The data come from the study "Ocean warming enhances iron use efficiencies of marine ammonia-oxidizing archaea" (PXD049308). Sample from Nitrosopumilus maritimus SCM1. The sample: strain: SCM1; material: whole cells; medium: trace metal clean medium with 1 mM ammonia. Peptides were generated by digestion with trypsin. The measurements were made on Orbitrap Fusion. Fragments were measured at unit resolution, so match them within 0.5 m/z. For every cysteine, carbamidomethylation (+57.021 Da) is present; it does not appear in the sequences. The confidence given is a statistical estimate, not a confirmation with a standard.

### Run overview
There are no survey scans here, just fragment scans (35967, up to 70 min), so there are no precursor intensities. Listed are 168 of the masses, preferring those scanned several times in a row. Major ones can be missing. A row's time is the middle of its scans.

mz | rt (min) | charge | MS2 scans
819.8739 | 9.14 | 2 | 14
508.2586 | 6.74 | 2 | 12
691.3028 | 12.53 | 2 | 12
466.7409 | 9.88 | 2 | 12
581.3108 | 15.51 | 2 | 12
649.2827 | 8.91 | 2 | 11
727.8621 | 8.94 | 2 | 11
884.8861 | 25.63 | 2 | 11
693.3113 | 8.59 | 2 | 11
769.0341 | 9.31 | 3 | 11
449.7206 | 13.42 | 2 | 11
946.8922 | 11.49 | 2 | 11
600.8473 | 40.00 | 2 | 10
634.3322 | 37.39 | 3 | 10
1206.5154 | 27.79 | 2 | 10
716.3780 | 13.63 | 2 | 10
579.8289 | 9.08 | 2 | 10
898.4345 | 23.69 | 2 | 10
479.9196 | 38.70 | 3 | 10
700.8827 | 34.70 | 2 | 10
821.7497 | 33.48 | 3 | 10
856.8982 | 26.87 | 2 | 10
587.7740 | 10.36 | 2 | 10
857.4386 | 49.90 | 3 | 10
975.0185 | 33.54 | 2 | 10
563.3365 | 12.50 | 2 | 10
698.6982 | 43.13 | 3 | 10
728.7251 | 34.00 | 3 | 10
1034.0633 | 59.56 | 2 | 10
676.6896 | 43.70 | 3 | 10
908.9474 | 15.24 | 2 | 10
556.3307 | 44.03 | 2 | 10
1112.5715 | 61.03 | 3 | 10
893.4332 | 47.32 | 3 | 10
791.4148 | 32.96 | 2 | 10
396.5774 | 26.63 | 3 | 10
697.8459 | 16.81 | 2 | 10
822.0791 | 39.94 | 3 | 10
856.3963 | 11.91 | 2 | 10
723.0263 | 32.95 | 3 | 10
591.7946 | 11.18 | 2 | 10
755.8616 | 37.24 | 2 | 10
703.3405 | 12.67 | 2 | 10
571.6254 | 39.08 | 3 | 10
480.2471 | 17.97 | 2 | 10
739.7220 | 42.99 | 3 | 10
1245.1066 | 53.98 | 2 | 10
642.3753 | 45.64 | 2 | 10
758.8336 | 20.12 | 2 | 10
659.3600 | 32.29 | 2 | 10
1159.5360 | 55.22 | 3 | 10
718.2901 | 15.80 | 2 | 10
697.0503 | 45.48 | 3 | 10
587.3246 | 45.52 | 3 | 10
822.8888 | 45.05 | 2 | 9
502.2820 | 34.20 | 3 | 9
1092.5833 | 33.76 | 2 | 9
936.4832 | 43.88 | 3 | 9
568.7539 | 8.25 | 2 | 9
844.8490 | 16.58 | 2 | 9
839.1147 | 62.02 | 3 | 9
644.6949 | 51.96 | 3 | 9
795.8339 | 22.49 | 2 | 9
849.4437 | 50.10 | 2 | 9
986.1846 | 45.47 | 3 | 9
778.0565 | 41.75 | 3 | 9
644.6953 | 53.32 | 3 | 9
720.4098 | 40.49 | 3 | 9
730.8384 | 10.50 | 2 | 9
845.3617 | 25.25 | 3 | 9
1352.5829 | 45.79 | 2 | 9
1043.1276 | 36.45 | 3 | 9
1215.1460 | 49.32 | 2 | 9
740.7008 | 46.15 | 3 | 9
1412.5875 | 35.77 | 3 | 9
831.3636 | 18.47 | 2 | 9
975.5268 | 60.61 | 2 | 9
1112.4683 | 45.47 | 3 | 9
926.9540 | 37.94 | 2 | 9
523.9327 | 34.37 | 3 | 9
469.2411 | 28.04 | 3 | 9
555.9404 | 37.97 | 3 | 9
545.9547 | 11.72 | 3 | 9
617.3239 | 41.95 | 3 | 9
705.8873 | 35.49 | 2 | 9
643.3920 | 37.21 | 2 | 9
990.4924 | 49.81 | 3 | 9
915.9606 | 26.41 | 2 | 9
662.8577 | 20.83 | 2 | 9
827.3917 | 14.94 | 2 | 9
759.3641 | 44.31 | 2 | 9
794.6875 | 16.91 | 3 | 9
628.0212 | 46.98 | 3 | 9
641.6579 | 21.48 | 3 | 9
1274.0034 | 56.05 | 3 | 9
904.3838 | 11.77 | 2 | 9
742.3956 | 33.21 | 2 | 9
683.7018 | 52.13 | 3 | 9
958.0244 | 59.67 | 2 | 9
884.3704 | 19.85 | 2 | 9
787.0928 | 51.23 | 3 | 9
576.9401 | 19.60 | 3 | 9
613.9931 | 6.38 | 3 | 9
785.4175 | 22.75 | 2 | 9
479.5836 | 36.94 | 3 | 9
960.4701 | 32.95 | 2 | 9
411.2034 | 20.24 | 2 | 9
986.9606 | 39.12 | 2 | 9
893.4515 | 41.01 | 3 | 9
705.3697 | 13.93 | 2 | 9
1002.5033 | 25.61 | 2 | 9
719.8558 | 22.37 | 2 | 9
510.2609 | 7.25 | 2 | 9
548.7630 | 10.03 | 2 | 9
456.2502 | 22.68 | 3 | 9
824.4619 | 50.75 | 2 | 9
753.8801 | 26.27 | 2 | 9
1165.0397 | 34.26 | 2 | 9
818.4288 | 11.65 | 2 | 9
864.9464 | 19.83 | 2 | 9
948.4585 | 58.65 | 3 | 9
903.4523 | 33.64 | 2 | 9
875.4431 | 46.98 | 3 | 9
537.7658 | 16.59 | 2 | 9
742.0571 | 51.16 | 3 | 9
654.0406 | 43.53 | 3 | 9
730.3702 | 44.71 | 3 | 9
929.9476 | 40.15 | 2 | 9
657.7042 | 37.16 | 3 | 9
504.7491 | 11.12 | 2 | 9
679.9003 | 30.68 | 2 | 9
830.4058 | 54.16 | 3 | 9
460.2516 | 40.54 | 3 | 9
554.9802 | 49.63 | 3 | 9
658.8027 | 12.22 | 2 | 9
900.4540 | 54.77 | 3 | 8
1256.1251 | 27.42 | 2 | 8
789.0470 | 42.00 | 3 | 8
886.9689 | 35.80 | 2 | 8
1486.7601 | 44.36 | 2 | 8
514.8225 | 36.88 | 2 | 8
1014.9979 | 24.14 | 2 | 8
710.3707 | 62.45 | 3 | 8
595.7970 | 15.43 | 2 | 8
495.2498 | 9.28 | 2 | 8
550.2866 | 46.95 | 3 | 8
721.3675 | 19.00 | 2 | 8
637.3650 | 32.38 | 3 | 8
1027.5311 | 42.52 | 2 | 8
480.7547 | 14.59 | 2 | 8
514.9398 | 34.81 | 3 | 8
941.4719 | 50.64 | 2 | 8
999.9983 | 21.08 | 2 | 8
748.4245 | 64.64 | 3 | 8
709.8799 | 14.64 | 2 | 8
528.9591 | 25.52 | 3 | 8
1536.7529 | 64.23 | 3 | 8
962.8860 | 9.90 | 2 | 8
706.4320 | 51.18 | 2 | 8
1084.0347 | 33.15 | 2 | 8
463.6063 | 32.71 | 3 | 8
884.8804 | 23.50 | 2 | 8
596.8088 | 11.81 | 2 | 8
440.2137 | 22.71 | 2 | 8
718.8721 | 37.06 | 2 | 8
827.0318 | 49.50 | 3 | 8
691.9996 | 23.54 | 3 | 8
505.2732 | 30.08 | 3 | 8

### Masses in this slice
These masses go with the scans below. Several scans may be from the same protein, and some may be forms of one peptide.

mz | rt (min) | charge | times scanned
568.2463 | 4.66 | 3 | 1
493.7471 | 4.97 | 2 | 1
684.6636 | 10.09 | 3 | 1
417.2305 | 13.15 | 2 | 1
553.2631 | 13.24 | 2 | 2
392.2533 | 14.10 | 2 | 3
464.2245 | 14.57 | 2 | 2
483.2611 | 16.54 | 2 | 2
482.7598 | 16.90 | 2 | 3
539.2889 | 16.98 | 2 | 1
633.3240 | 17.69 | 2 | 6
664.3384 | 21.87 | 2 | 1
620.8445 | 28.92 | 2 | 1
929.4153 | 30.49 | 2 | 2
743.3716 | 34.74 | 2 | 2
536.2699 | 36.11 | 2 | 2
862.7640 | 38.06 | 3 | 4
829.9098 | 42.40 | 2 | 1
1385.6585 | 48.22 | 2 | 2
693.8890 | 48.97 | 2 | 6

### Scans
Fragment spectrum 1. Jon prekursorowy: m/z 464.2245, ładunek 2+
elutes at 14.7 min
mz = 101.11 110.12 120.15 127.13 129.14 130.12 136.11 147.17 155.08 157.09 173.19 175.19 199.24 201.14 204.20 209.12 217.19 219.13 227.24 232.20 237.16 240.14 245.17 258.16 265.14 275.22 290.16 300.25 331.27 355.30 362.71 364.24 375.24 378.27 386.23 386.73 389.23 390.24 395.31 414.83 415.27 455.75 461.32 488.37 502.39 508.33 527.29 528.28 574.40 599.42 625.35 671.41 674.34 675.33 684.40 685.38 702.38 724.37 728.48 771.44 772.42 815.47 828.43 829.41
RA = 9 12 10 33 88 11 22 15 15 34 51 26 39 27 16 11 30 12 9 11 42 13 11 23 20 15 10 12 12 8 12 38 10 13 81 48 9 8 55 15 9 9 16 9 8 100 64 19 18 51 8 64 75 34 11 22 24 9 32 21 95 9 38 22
Annotation: y1 +K at 147.17, y2 +G at 204.20, y3 +C at 364.24, y4 +Y at 527.29, y5 +F at 674.34, y6 +P at 771.44, y6²⁺ at 386.23, y7 +G at 828.43, y7²⁺ at 414.83, b2 +VG at 157.09, b6 at 724.37, a2 at 129.14, imm. F at 120.15, imm. Y at 136.11, y4+i at 528.28, y5+i at 675.33, y7+i at 829.41
Shortlist:
1. VGPFYCGK, probability 99%
Protein: NADH dehydrogenase (Quinone) (Nmar_0280, A9A348)

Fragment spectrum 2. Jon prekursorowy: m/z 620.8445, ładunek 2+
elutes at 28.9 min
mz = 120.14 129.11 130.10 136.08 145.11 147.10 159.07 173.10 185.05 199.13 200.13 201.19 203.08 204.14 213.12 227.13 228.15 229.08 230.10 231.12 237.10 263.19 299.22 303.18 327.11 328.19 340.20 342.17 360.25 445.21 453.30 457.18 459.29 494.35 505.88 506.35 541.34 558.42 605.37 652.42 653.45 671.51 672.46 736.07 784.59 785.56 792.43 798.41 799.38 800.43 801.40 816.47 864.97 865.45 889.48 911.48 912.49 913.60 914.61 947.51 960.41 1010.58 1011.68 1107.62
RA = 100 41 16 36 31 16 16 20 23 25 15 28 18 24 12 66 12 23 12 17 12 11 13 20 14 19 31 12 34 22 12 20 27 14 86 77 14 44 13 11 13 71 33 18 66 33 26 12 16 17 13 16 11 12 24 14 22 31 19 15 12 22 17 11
Annotation: y1 +K at 147.10, y2 +G at 204.14, y3 +V at 303.18, y4 +G at 360.25, y5 +V at 459.29, y6 +V at 558.42, y7 +L at 671.51, y8 +I at 784.59, y9 +E at 913.60, y10 +P at 1010.58, y10²⁺ at 505.88, b2 +DD at 231.12, b3 +P at 328.19, b4 +E at 457.18, y1-H2O at 129.11, y6-NH3 at 541.34, y11-H2O at 1107.62, b2-H2O at 213.12, a2 at 203.08, y7+i at 672.46, y8+i at 785.56, y9+i at 914.61, y10+i at 1011.68
Shortlist:
1. DDPEILVVGVGK, probability 99%
Protein: Glyceraldehyde-3-phosphate dehydrogenase (NAD(P)(+)) (Phosphorylating) (Nmar_0831, A9A5L6)

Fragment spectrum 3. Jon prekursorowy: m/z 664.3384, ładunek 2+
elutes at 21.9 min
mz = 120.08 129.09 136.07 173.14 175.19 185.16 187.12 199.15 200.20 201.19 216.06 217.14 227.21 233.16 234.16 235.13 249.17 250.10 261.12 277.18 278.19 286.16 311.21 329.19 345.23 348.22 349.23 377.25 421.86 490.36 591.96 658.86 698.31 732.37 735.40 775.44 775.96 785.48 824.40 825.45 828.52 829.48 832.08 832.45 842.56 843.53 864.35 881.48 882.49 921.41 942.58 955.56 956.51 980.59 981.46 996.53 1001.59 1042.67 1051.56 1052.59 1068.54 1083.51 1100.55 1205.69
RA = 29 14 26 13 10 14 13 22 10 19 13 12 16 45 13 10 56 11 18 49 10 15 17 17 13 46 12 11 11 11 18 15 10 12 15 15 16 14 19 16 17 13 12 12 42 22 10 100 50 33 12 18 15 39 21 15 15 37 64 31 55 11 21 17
Annotation: y1 +R at 175.19, y7 at 824.40, y8 +G at 881.48, y9 +V at 980.59, y10 +A at 1051.56, b2 +LY at 277.18, b3 +A at 348.22, a2 at 249.17, imm. F at 120.08, imm. Y at 136.07, y8+i at 882.49, y9+i at 981.46
Shortlist:
1. LYAVGGFNTETR, probability 99%
Protein: Kelch repeat protein (Nmar_1666, A9A1P7)

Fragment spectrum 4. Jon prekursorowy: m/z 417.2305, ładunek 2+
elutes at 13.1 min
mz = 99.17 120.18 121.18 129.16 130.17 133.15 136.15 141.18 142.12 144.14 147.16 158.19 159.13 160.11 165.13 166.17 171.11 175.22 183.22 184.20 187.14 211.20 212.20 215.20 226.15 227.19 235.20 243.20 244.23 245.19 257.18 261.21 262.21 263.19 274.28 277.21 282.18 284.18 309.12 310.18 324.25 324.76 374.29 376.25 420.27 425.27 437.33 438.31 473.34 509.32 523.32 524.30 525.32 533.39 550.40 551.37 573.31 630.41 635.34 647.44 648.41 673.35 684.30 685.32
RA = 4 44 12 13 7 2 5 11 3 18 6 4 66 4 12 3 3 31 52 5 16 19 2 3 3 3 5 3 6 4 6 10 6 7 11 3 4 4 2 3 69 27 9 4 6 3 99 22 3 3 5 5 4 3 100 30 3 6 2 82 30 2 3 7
Annotation: y1 +R at 175.22, y2 +V at 274.28, y3 +Y at 437.33, y4 +L at 550.40, y5 +P at 647.44, y5²⁺ at 324.25, b2 +DA at 187.14, b3 +P at 284.18, y1-NH3 at 158.19, y2-NH3 at 257.18, y3-NH3 at 420.27, y4-NH3 at 533.39, y5-NH3 at 630.41, a2 at 159.13, imm. Y at 136.15, y3+i at 438.31, y4+i at 551.37, y5+i at 648.41
Shortlist:
1. DAPLYVR, probability 99%
Protein: Glyceraldehyde-3-phosphate dehydrogenase (NAD(P)(+)) (Phosphorylating) (Nmar_0831, A9A5L6)

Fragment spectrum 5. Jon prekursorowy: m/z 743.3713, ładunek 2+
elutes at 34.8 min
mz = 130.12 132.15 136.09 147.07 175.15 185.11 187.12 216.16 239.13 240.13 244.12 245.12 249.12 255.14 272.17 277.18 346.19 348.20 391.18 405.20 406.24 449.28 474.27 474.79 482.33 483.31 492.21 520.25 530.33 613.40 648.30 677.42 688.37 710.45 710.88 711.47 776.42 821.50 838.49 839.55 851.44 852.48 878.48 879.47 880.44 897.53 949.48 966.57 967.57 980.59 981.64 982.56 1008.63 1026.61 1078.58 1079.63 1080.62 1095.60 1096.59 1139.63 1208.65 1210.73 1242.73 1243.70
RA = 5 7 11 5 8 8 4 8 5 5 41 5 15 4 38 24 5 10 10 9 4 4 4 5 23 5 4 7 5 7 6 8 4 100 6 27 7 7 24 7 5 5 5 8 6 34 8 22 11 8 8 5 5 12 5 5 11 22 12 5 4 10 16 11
Annotation: y1 +R at 175.15, y2 +P at 272.17, y4 +PI at 482.33, y5 +M at 613.40, y6 +P at 710.45, y7 +Q at 838.49, y8 +Q at 966.57, y9 +E at 1095.60, y10 +F at 1242.73, b2 +GW at 244.12, b3 +F at 391.18, b4 +E at 520.25, b5 +Q at 648.30, b6 +Q at 776.42, y2-NH3 at 255.14, y7-NH3 at 821.50, y8-NH3 at 949.48, y9-NH3 at 1078.58, a2 at 216.16, a4 at 492.21, y4+i at 483.31, y7+i at 839.55, y8+i at 967.57, y9+i at 1096.59, y10+i at 1243.70
Shortlist:
1. GWFEQQPMPIPR, probability 99%
Protein: Kelch repeat protein (Nmar_1666, A9A1P7)

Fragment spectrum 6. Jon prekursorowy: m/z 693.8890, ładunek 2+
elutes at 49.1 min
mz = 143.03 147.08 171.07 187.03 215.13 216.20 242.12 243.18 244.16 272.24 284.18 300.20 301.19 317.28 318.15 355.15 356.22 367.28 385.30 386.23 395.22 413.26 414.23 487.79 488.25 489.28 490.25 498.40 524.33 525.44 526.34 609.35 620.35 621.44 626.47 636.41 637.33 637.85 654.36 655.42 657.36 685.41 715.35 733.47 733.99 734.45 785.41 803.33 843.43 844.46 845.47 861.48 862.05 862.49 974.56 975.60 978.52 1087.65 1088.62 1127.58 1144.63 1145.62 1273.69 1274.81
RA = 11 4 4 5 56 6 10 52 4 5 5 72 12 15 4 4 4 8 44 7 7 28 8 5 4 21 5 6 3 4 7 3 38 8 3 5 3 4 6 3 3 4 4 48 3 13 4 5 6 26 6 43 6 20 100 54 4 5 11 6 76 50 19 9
Annotation: y1 +K at 147.08, y3 +GL at 317.28, y5 +GD at 489.28, y6 +M at 620.35, y7 +L at 733.47, y7²⁺ at 367.28, y8 +Q at 861.48, y9 +L at 974.56, y9²⁺ at 487.79, y10 +I at 1087.65, y11 +G at 1144.63, y12 +E at 1273.69, b2 +IE at 243.18, b3 +G at 300.20, b4 +I at 413.26, b5 +L at 526.34, b6 +Q at 654.36, b11 at 1127.58, y2-H2O at 242.12, y7-H2O at 715.35, y8-H2O at 843.43, y8-NH3 at 844.46, b4-H2O at 395.22, b6-H2O at 636.41, a2 at 215.13, a3 at 272.24, a4 at 385.30, a5 at 498.40, a6 at 626.47, y5+i at 490.25, y6+i at 621.44, y8-NH3+i at 845.47, y9+i at 975.60, y11+i at 1145.62, y12+i at 1274.81
Shortlist:
1. IEGILQLMGDGLK, probability 99%
Protein: NADH dehydrogenase (Quinone) (Nmar_0280, A9A348)

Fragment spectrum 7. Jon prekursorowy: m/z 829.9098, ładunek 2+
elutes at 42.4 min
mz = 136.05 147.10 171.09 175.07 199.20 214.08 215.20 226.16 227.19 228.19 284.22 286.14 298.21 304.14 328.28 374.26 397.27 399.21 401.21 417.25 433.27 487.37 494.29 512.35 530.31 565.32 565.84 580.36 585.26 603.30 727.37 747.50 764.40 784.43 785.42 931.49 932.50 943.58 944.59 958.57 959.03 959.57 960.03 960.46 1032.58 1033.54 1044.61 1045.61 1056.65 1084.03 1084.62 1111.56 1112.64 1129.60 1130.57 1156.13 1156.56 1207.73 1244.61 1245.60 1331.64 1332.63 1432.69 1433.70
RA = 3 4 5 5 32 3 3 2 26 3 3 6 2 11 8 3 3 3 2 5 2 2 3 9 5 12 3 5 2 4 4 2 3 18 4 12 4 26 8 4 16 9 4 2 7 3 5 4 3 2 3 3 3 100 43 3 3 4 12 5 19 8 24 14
Annotation: y1 +R at 175.07, y2 +E at 304.14, y3 +E at 433.27, y4 +F at 580.36, y5 +F at 727.37, y6 +G at 784.43, y7 +F at 931.49, y8 +T at 1032.58, y9 +P at 1129.60, y9²⁺ at 565.32, y10 +D at 1244.61, y11 +S at 1331.64, y12 +T at 1432.69, b2 +IL at 227.19, b3 +T at 328.28, b5 +SD at 530.31, b9 at 932.50, y2-H2O at 286.14, y9-H2O at 1111.56, b4-H2O at 397.27, b5-H2O at 512.35, a2 at 199.20, y6+i at 785.42, y8+i at 1033.54, y9+i at 1130.57, y10+i at 1245.60, y11+i at 1332.63, y12+i at 1433.70
Shortlist:
1. ILTSDPTFGFFEER, probability 99%
Protein: Aminotransferase class I and II (Nmar_1557, A9A5X5)

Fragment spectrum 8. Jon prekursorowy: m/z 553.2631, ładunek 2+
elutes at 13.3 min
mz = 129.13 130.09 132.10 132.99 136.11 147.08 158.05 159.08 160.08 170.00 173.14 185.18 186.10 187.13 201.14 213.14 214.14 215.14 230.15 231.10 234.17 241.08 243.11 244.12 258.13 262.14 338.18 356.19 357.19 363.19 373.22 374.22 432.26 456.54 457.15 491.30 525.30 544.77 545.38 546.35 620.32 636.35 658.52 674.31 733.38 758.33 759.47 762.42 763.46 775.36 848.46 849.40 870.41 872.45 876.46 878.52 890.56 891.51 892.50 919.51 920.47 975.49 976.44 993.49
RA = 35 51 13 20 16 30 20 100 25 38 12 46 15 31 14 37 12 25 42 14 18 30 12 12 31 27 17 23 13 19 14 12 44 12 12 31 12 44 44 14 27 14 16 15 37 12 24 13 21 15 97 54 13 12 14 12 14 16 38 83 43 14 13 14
Annotation: y1 +K at 147.08, y2 +D at 262.14, y3 +T at 363.19, y4 +Q at 491.30, y5 +E at 620.32, y6 +I at 733.38, y7 +D at 848.46, y8 +A at 919.51, b2 +WA at 258.13, b3 +D at 373.22, y1-H2O at 129.13, y2-H2O at 244.12, a2 at 230.15, y7+i at 849.40, y8+i at 920.47
Shortlist:
1. WADIEQTDK, probability 99%
Protein: Glyceraldehyde-3-phosphate dehydrogenase (NAD(P)(+)) (Phosphorylating) (Nmar_0831, A9A5L6)

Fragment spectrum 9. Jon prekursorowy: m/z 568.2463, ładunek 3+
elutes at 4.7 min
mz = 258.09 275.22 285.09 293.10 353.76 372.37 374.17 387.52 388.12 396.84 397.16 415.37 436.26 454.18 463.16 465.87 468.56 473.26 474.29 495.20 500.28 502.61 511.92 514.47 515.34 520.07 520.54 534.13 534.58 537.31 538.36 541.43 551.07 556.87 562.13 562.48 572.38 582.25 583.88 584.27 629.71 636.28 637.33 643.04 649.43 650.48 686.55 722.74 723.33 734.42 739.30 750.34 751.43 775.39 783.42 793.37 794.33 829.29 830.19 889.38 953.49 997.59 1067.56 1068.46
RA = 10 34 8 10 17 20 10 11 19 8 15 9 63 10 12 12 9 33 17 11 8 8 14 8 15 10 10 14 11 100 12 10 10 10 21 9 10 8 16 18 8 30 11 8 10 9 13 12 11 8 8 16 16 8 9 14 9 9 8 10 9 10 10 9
Annotation: y4 at 436.26, y5 +T at 537.31, y6 +V at 636.28, y7 +N at 750.34, y9 +SC at 997.59, y14²⁺ at 783.42, b2 +HH at 275.22, b3 +V at 374.17, b6²⁺ +M(+15.99)QG at 353.76, b7 +S at 793.37, b7²⁺ at 397.16, b8 +C at 953.49, b10²⁺ +NV at 583.88, b7-H2O at 775.39, parent-H2O³⁺ at 562.48, y5+i at 538.36, y6+i at 637.33, b7+i at 794.33
Shortlist:
1. HHVM(+15.99)QGSCNVTGM(+15.99)GR, probability 99%
Protein: Glyceraldehyde-3-phosphate dehydrogenase (NAD(P)(+)) (Phosphorylating) (Nmar_0831, A9A5L6)

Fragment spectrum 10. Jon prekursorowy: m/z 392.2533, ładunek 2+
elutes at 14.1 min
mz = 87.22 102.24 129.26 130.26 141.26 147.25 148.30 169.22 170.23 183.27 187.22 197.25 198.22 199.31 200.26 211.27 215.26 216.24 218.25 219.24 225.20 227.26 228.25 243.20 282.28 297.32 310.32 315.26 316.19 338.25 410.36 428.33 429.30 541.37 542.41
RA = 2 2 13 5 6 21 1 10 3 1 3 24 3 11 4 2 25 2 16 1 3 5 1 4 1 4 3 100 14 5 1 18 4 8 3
Annotation: y1 +K at 147.25, y2 +A at 218.25, y3 +P at 315.26, y4 +I at 428.33, y5 +I at 541.37, b2 +EI at 243.20, y1-H2O at 129.26, y3-H2O at 297.32, b2-H2O at 225.20, b3-H2O at 338.25, a2 at 215.26, y4+i at 429.30, y5+i at 542.41
Shortlist:
1. EIIIPAK, probability 98%
Protein: NADH dehydrogenase (Quinone) (Nmar_0280, A9A348)

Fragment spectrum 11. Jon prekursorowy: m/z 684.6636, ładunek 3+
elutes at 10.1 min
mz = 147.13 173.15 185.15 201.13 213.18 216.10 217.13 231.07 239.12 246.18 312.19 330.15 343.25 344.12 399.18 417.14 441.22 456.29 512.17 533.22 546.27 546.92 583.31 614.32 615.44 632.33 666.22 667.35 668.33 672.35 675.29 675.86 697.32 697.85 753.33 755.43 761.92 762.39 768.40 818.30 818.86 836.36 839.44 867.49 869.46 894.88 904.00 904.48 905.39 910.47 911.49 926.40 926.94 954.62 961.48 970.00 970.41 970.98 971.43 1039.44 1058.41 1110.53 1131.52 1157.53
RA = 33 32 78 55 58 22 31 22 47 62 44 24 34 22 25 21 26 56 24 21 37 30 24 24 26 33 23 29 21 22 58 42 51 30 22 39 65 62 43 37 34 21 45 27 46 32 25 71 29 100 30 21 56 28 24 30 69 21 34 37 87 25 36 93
Annotation: y1 +K at 147.13, y2 +V at 246.18, y5 +GDD at 533.22, y8 +PHH at 904.48, y12²⁺ at 697.32, y13²⁺ +E at 761.92, y14²⁺ +I at 818.30, y14³⁺ at 546.27, y16²⁺ +DT at 926.40, y17²⁺ +S at 970.41, b2 +LS at 201.13, b4 +DT at 417.14, b6²⁺ +IE at 330.15, b16²⁺ at 904.00, b4-H2O at 399.18, b5-H2O at 512.17, b11-H2O²⁺ at 614.32, a2 at 173.15, y8+i at 905.39
Shortlist:
1. LSDTIEMTEKPHHGDDVK, probability 99%
Protein: Glyceraldehyde-3-phosphate dehydrogenase (NAD(P)(+)) (Phosphorylating) (Nmar_0831, A9A5L6)

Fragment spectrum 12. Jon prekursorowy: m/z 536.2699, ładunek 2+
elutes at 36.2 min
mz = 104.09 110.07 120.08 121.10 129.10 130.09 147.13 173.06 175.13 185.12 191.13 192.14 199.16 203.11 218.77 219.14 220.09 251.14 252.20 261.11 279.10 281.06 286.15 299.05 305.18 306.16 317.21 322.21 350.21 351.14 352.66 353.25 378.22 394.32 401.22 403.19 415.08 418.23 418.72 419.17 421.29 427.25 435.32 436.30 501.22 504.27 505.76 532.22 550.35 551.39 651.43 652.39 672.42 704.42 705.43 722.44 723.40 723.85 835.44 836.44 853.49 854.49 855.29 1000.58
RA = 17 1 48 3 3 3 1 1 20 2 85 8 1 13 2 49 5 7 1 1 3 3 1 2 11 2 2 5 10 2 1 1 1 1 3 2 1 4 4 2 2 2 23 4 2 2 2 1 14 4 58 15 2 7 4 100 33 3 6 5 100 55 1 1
Annotation: y1 +R at 175.13, y3 +IF at 435.32, y4 +D at 550.35, y5 +T at 651.43, y6 +A at 722.44, y7 +M at 853.49, b2 +AF at 219.14, b3 +M at 350.21, y2-NH3 at 305.18, y6-H2O at 704.42, y7-H2O at 835.44, b5-H2O at 504.27, a2 at 191.13, imm. M at 104.09, imm. F at 120.08, b3+i at 351.14, y3+i at 436.30, y4+i at 551.39, y5+i at 652.39, y6+i at 723.40, y7+i at 854.49
Shortlist:
1. AFMATDIFR, probability 99%
Protein: NADH dehydrogenase (Quinone) (Nmar_0280, A9A348)

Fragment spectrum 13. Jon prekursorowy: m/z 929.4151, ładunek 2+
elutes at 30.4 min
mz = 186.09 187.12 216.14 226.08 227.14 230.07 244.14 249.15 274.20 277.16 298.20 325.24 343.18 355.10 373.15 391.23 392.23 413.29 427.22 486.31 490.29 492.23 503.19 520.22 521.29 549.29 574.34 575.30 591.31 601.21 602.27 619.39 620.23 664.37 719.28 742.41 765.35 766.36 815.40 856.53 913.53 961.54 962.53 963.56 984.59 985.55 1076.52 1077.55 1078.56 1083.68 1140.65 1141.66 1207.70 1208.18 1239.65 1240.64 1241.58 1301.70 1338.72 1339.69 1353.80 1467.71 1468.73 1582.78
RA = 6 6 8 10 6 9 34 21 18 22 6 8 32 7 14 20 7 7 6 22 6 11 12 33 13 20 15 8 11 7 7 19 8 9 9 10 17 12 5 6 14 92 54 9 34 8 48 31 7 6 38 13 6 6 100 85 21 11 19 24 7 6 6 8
Annotation: y4 at 549.29, y5 +D at 664.37, y8 +PVT at 961.54, y9 +D at 1076.52, y10 +Y at 1239.65, y11 +V at 1338.72, y12 +E at 1467.71, b2 +FE at 277.16, b3 +N at 391.23, b4 +E at 520.22, b5 +V at 619.39, b13 at 1582.78, b3-H2O at 373.15, b4-NH3 at 503.19, b5-H2O at 601.21, b5-NH3 at 602.27, a2 at 249.15, a4 at 492.23, a5 at 591.31, y6 or b6-NH3 at 765.35, b3+i at 392.23, b4+i at 521.29, y8+i at 962.53, y9+i at 1077.55, y10+i at 1240.64, y12+i at 1468.73
Shortlist:
1. FENEVYDPVTDSWEK, probability 99%
Protein: Kelch repeat protein (Nmar_1666, A9A1P7)

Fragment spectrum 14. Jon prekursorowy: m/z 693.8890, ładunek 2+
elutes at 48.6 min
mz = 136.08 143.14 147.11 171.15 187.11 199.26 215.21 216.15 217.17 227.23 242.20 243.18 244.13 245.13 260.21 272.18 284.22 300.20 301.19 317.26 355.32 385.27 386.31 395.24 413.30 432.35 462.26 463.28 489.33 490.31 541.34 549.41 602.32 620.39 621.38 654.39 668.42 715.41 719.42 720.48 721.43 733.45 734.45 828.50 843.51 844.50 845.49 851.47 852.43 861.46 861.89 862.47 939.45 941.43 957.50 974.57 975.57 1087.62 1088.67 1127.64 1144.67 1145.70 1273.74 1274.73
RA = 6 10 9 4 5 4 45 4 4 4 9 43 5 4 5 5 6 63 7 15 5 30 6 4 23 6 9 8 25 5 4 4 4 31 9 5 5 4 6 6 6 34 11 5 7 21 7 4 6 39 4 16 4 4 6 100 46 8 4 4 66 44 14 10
Same precursor as scan 6 and at about the same time. Recurring here: that scan's y5, y6, y7, y8, y9, y10, y11 and y12.
Annotation: y1 +K at 147.11, y2 +L at 260.21, y3 +G at 317.26, y4 +D at 432.35, y5 +G at 489.33, y6 +M at 620.39, y7 +L at 733.45, y8 +Q at 861.46, y9 +L at 974.57, y10 +I at 1087.62, y11 +G at 1144.67, y12 +E at 1273.74, b2 +IE at 243.18, b3 +G at 300.20, b4 +I at 413.30, b6 +LQ at 654.39, y2-H2O at 242.20, y6-H2O at 602.32, y7-H2O at 715.41, y8-H2O at 843.51, y8-NH3 at 844.50, y9-NH3 at 957.50, b4-H2O at 395.24, a2 at 215.21, a3 at 272.18, a4 at 385.27, y5+i at 490.31, y6+i at 621.38, y7+i at 734.45, y8-NH3+i at 845.49, y9+i at 975.57, y10+i at 1088.67, y11+i at 1145.70, y12+i at 1274.73
Shortlist:
1. IEGILQLMGDGLK, probability 99%
Protein: NADH dehydrogenase (Quinone) (Nmar_0280, A9A348)

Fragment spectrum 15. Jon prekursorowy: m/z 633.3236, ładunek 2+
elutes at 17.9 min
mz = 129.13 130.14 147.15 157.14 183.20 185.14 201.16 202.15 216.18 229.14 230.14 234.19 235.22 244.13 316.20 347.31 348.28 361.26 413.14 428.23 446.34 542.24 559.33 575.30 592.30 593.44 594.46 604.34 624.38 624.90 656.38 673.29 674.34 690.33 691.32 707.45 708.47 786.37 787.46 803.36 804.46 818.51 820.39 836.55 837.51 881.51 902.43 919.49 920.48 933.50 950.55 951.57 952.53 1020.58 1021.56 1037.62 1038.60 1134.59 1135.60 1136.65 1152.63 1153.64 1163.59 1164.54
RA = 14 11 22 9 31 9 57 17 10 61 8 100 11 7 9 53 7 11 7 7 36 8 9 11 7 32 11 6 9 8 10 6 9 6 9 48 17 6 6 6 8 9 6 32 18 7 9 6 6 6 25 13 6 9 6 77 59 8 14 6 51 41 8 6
Annotation: y1 +K at 147.15, y2 +S at 234.19, y3 +I at 347.31, y4 +V at 446.34, y5 +F at 593.44, y6 +N at 707.45, y7 +E at 836.55, y8 +N at 950.55, y9 +S at 1037.62, y10 +D at 1152.63, b2 +LD at 229.14, b3 +S at 316.20, b5 +NE at 559.33, b6 +N at 673.29, b7 +F at 820.39, b8 +V at 919.49, y1-H2O at 129.13, y2-H2O at 216.18, y6-NH3 at 690.33, y7-H2O at 818.51, y8-NH3 at 933.50, y9-NH3 at 1020.58, y10-H2O at 1134.59, y10-NH3 at 1135.60, b4-NH3 at 413.14, b5-NH3 at 542.24, b6-NH3 at 656.38, b7-NH3 at 803.36, b8-NH3 at 902.43, a2 at 201.16, parent-H2O²⁺ at 624.38, y5+i at 594.46, y6+i at 708.47, y7+i at 837.51, y8+i at 951.57, y9-NH3+i at 1021.56, y9+i at 1038.60, y10-NH3+i at 1136.65, y10+i at 1153.64
Shortlist:
1. LDSNENFVISK, probability 99%
Protein: Aminotransferase class I and II (Nmar_1557, A9A5X5)

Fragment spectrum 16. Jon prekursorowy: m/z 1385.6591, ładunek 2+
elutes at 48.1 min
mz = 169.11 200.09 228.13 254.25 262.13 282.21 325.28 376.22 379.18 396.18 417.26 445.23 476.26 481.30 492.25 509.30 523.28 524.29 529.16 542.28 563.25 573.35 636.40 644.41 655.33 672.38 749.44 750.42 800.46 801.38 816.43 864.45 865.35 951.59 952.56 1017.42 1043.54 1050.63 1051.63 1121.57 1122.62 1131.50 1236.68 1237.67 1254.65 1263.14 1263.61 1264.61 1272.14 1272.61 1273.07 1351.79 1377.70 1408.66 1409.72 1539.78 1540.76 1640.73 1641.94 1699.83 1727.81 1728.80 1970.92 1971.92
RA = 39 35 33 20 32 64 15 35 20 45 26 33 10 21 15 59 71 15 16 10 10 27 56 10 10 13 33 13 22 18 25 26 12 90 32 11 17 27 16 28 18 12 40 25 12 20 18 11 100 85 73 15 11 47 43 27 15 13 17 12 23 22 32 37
Annotation: y2 +SR at 262.13, y3 +N at 376.22, y4 +F at 523.28, y5 +L at 636.40, y6 +L at 749.44, y7 +D at 864.45, y8 +S at 951.59, y9 +V at 1050.63, y10 +A at 1121.57, y11 +D at 1236.68, y12 +D at 1351.79, y13 +G at 1408.66, y14 +M at 1539.78, y15 +T at 1640.73, y16 +S at 1727.81, y19 +GGE at 1970.92, y21²⁺ +YQ at 1131.50, y24²⁺ +PAI at 1272.14, b2 +NL at 228.13, b3 +P at 325.28, b4 +A at 396.18, b5 +I at 509.30, b6 +Y at 672.38, b7 +Q at 800.46, b10 +GGE at 1043.54, y24-H2O²⁺ at 1263.14, b4-NH3 at 379.18, b5-NH3 at 492.25, b6-NH3 at 655.33, a2 at 200.09, a5 at 481.30, a6 at 644.41, y4+i at 524.29, y6+i at 750.42, y7+i at 865.35, y8+i at 952.56, y9+i at 1051.63, y10+i at 1122.62, y11+i at 1237.67, y13+i at 1409.72, y14+i at 1540.76, y16+i at 1728.80, y19+i at 1971.92
Shortlist:
1. NLPAIYQGGESTMGDDAVSDLLFNSR, probability 99%
Protein: Glyceraldehyde-3-phosphate dehydrogenase (NAD(P)(+)) (Phosphorylating) (Nmar_0831, A9A5L6)

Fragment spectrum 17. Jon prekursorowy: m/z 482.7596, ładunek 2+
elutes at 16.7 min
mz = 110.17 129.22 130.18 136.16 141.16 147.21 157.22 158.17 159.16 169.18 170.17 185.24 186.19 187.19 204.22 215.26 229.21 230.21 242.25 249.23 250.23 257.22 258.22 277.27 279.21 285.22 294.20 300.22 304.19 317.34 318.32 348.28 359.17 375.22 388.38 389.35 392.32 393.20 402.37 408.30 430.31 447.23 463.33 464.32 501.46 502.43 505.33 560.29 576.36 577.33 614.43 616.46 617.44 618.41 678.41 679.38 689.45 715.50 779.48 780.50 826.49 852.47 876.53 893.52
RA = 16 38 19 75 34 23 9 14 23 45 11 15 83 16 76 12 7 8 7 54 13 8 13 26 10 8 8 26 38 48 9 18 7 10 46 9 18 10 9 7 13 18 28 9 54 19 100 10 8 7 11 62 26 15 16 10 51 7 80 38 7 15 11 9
Annotation: y1 +K at 147.21, y2 +G at 204.22, y3 +I at 317.34, y4 +A at 388.38, y5 +L at 501.46, y6 +D at 616.46, y7 +Y at 779.48, y8 +N at 893.52, b2 +AN at 186.19, b5 +YDL at 577.33, y1-H2O at 129.22, y8-NH3 at 876.53, b2-NH3 at 169.18, b5-NH3 at 560.29, a2 at 158.17, b4-NH3 or y8²⁺ at 447.23, imm. Y at 136.16, y4+i at 389.35, y5+i at 502.43, y6+i at 617.44, y7+i at 780.50
Shortlist:
1. ANYDLAIGK, probability 99%
Protein: Glyceraldehyde-3-phosphate dehydrogenase (NAD(P)(+)) (Phosphorylating) (Nmar_0831, A9A5L6)

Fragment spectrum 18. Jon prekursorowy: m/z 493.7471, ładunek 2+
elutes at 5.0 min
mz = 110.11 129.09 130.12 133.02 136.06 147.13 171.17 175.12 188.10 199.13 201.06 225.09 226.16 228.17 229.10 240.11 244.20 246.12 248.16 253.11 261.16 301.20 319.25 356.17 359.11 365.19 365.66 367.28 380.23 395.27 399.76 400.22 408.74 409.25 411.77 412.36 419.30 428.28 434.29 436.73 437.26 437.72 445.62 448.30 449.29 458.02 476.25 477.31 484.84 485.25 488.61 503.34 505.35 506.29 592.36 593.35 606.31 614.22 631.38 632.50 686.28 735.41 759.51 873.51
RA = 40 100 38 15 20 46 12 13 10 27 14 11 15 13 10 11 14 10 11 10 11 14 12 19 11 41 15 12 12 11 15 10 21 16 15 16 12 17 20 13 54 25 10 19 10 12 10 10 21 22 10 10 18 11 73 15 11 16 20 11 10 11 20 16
Annotation: y1 +R at 175.12, y3 +CL at 448.30, y4 +G at 505.35, y5 +S at 592.36, y6²⁺ +H at 365.19, y8 +GS at 873.51, y8²⁺ at 437.26, b2 +IG at 171.17, b4 +SH at 395.27, b3-H2O at 240.11, parent-H2O²⁺ at 484.84, imm. H at 110.11, y5+i at 593.35
Shortlist:
1. IGSHSGCLR, probability 99%
Protein: Aminotransferase class I and II (Nmar_1557, A9A5X5)

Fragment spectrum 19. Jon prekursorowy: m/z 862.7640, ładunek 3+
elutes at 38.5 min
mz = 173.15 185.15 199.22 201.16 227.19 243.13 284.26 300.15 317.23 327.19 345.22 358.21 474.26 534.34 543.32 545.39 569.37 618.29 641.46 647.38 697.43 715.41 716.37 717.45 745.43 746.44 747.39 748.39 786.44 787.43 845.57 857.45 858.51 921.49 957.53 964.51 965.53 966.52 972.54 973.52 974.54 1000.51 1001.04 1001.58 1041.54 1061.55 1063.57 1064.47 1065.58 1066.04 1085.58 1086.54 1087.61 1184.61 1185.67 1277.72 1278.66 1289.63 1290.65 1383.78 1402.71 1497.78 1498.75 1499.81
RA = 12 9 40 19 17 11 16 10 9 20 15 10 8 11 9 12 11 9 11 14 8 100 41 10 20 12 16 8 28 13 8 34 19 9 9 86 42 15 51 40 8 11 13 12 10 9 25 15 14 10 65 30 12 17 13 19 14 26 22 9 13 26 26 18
Annotation: y6 at 618.29, y7 +P at 715.41, y7²⁺ at 358.21, y8 +A at 786.44, y9 +A at 857.45, y10 +D at 972.54, y11 +I at 1085.58, y12 +V at 1184.61, y18²⁺ at 921.49, y20²⁺ +SA at 1000.51, b2 +IS at 201.16, b4 +GS at 345.22, b8 at 745.43, b13 at 1289.63, b14 +L at 1402.71, y7-H2O at 697.43, b4-H2O at 327.19, b6-H2O at 569.37, a2 at 173.15, a4 at 317.23, y5-H2O or y11²⁺ at 543.32, y7+i at 716.37, b8+i at 746.44, y8+i at 787.43, y11+i at 1086.54, y12+i at 1185.67, b13+i at 1290.65
Shortlist:
1. ISGSIESALDNSDLVIDAAPGGHGYK, probability 99%
Protein: Glyceraldehyde-3-phosphate dehydrogenase (NAD(P)(+)) (Phosphorylating) (Nmar_0831, A9A5L6)

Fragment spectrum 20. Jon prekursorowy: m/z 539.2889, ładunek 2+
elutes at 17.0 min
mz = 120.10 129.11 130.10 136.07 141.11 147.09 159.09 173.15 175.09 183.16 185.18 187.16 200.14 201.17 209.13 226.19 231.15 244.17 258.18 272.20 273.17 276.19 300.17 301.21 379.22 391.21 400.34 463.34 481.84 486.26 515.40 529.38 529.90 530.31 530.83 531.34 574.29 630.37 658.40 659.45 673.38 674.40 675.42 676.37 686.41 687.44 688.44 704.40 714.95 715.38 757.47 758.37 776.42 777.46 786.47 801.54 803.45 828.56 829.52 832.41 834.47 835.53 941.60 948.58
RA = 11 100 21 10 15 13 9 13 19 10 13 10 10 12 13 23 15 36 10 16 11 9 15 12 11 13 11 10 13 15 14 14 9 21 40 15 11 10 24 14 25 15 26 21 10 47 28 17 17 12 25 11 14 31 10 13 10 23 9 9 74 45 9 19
Annotation: y1 +R at 175.09, y4 +NLI at 515.40, y5 +D at 630.37, y6 +G at 687.44, y7 +F at 834.47, y8²⁺ +K at 481.84, b2 +DK at 244.17, b3 +F at 391.21, b2-H2O at 226.19, parent-H2O²⁺ at 530.31, imm. F at 120.10, y6+i at 688.44, y7+i at 835.53
Shortlist:
1. DKFGDNLIR, probability 99%
Protein: Glyceraldehyde-3-phosphate dehydrogenase (NAD(P)(+)) (Phosphorylating) (Nmar_0831, A9A5L6)

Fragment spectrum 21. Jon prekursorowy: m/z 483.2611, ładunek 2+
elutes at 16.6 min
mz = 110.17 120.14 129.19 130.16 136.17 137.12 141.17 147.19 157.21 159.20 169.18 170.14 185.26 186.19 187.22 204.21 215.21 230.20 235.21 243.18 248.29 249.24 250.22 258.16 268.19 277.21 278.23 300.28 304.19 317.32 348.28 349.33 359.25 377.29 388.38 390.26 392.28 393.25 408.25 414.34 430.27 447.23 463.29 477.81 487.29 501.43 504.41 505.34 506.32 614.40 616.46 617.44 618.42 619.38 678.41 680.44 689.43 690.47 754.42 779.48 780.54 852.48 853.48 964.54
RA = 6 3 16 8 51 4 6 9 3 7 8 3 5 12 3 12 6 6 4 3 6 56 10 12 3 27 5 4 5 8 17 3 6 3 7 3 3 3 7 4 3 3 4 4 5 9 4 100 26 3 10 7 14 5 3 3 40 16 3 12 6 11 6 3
Annotation: y1 +K at 147.19, y2 +T at 248.29, y3 +C at 408.25, y4 +P at 505.34, y5 +I at 618.42, y6 +A at 689.43, y7 +Y at 852.48, b2 +LY at 277.21, b3 +A at 348.28, y1-H2O at 129.19, y2-H2O at 230.20, y3-H2O at 390.26, y4-H2O at 487.29, a2 at 249.24, imm. Y at 136.17, y4+i at 506.32, y5+i at 619.38, y6+i at 690.47, y7+i at 853.48
Shortlist:
1. LYAIPCTK, probability 99%
Protein: Aminotransferase class I and II (Nmar_1557, A9A5X5)

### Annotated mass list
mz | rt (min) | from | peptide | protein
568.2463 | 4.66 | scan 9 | HHVM(+15.99)QGSCNVTGM(+15.99)GR | Glyceraldehyde-3-phosphate dehydrogenase (NAD(P)(+)) (Phosphorylating) (A9A5L6)
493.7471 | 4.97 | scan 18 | IGSHSGCLR | Aminotransferase class I and II (A9A5X5)
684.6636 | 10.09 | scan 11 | LSDTIEMTEKPHHGDDVK | Glyceraldehyde-3-phosphate dehydrogenase (NAD(P)(+)) (Phosphorylating) (A9A5L6)
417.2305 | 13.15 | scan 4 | DAPLYVR | Glyceraldehyde-3-phosphate dehydrogenase (NAD(P)(+)) (Phosphorylating) (A9A5L6)
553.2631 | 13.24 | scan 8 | WADIEQTDK | Glyceraldehyde-3-phosphate dehydrogenase (NAD(P)(+)) (Phosphorylating) (A9A5L6)
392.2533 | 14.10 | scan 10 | EIIIPAK | NADH dehydrogenase (Quinone) (A9A348)
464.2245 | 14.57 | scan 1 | VGPFYCGK | NADH dehydrogenase (Quinone) (A9A348)
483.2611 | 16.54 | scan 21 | LYAIPCTK | Aminotransferase class I and II (A9A5X5)
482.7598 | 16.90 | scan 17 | ANYDLAIGK | Glyceraldehyde-3-phosphate dehydrogenase (NAD(P)(+)) (Phosphorylating) (A9A5L6)
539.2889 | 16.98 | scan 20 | DKFGDNLIR | Glyceraldehyde-3-phosphate dehydrogenase (NAD(P)(+)) (Phosphorylating) (A9A5L6)
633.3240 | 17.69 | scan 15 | LDSNENFVISK | Aminotransferase class I and II (A9A5X5)
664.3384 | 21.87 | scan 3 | LYAVGGFNTETR | Kelch repeat protein (A9A1P7)
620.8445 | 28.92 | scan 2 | DDPEILVVGVGK | Glyceraldehyde-3-phosphate dehydrogenase (NAD(P)(+)) (Phosphorylating) (A9A5L6)
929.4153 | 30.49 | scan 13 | FENEVYDPVTDSWEK | Kelch repeat protein (A9A1P7)
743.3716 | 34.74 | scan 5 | GWFEQQPMPIPR | Kelch repeat protein (A9A1P7)
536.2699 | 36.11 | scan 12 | AFMATDIFR | NADH dehydrogenase (Quinone) (A9A348)
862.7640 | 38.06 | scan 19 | ISGSIESALDNSDLVIDAAPGGHGYK | Glyceraldehyde-3-phosphate dehydrogenase (NAD(P)(+)) (Phosphorylating) (A9A5L6)
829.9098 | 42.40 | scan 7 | ILTSDPTFGFFEER | Aminotransferase class I and II (A9A5X5)
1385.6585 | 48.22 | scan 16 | NLPAIYQGGESTMGDDAVSDLLFNSR | Glyceraldehyde-3-phosphate dehydrogenase (NAD(P)(+)) (Phosphorylating) (A9A5L6)
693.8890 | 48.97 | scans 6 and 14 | IEGILQLMGDGLK | NADH dehydrogenase (Quinone) (A9A348)

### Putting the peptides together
- Scans 1, 6, 10, 12 and 14: 4 peptides of NADH dehydrogenase (Quinone) (Nmar_0280, A9A348). These scans cover residues 74-82, 114-134 and 139-145 of its 432 residues.
- Scans 2, 4, 8, 9, 11, 16, 17, 19 and 20: 9 peptides of Glyceraldehyde-3-phosphate dehydrogenase (NAD(P)(+)) (Phosphorylating) (Nmar_0831, A9A5L6). These scans cover residues 22-33, 65-90, 100-149, 156-164, 173-181, 183-200 and 206-212 of its 350 residues.
- Scans 3, 5 and 13: 3 peptides of Kelch repeat protein (Nmar_1666, A9A1P7). These scans cover residues 145-171 and 261-272 of its 344 residues.
- Scans 7, 15, 18 and 21: 4 peptides of Aminotransferase class I and II (Nmar_1557, A9A5X5). These scans cover residues 31-41, 107-120, 123-130 and 327-335 of its 356 residues.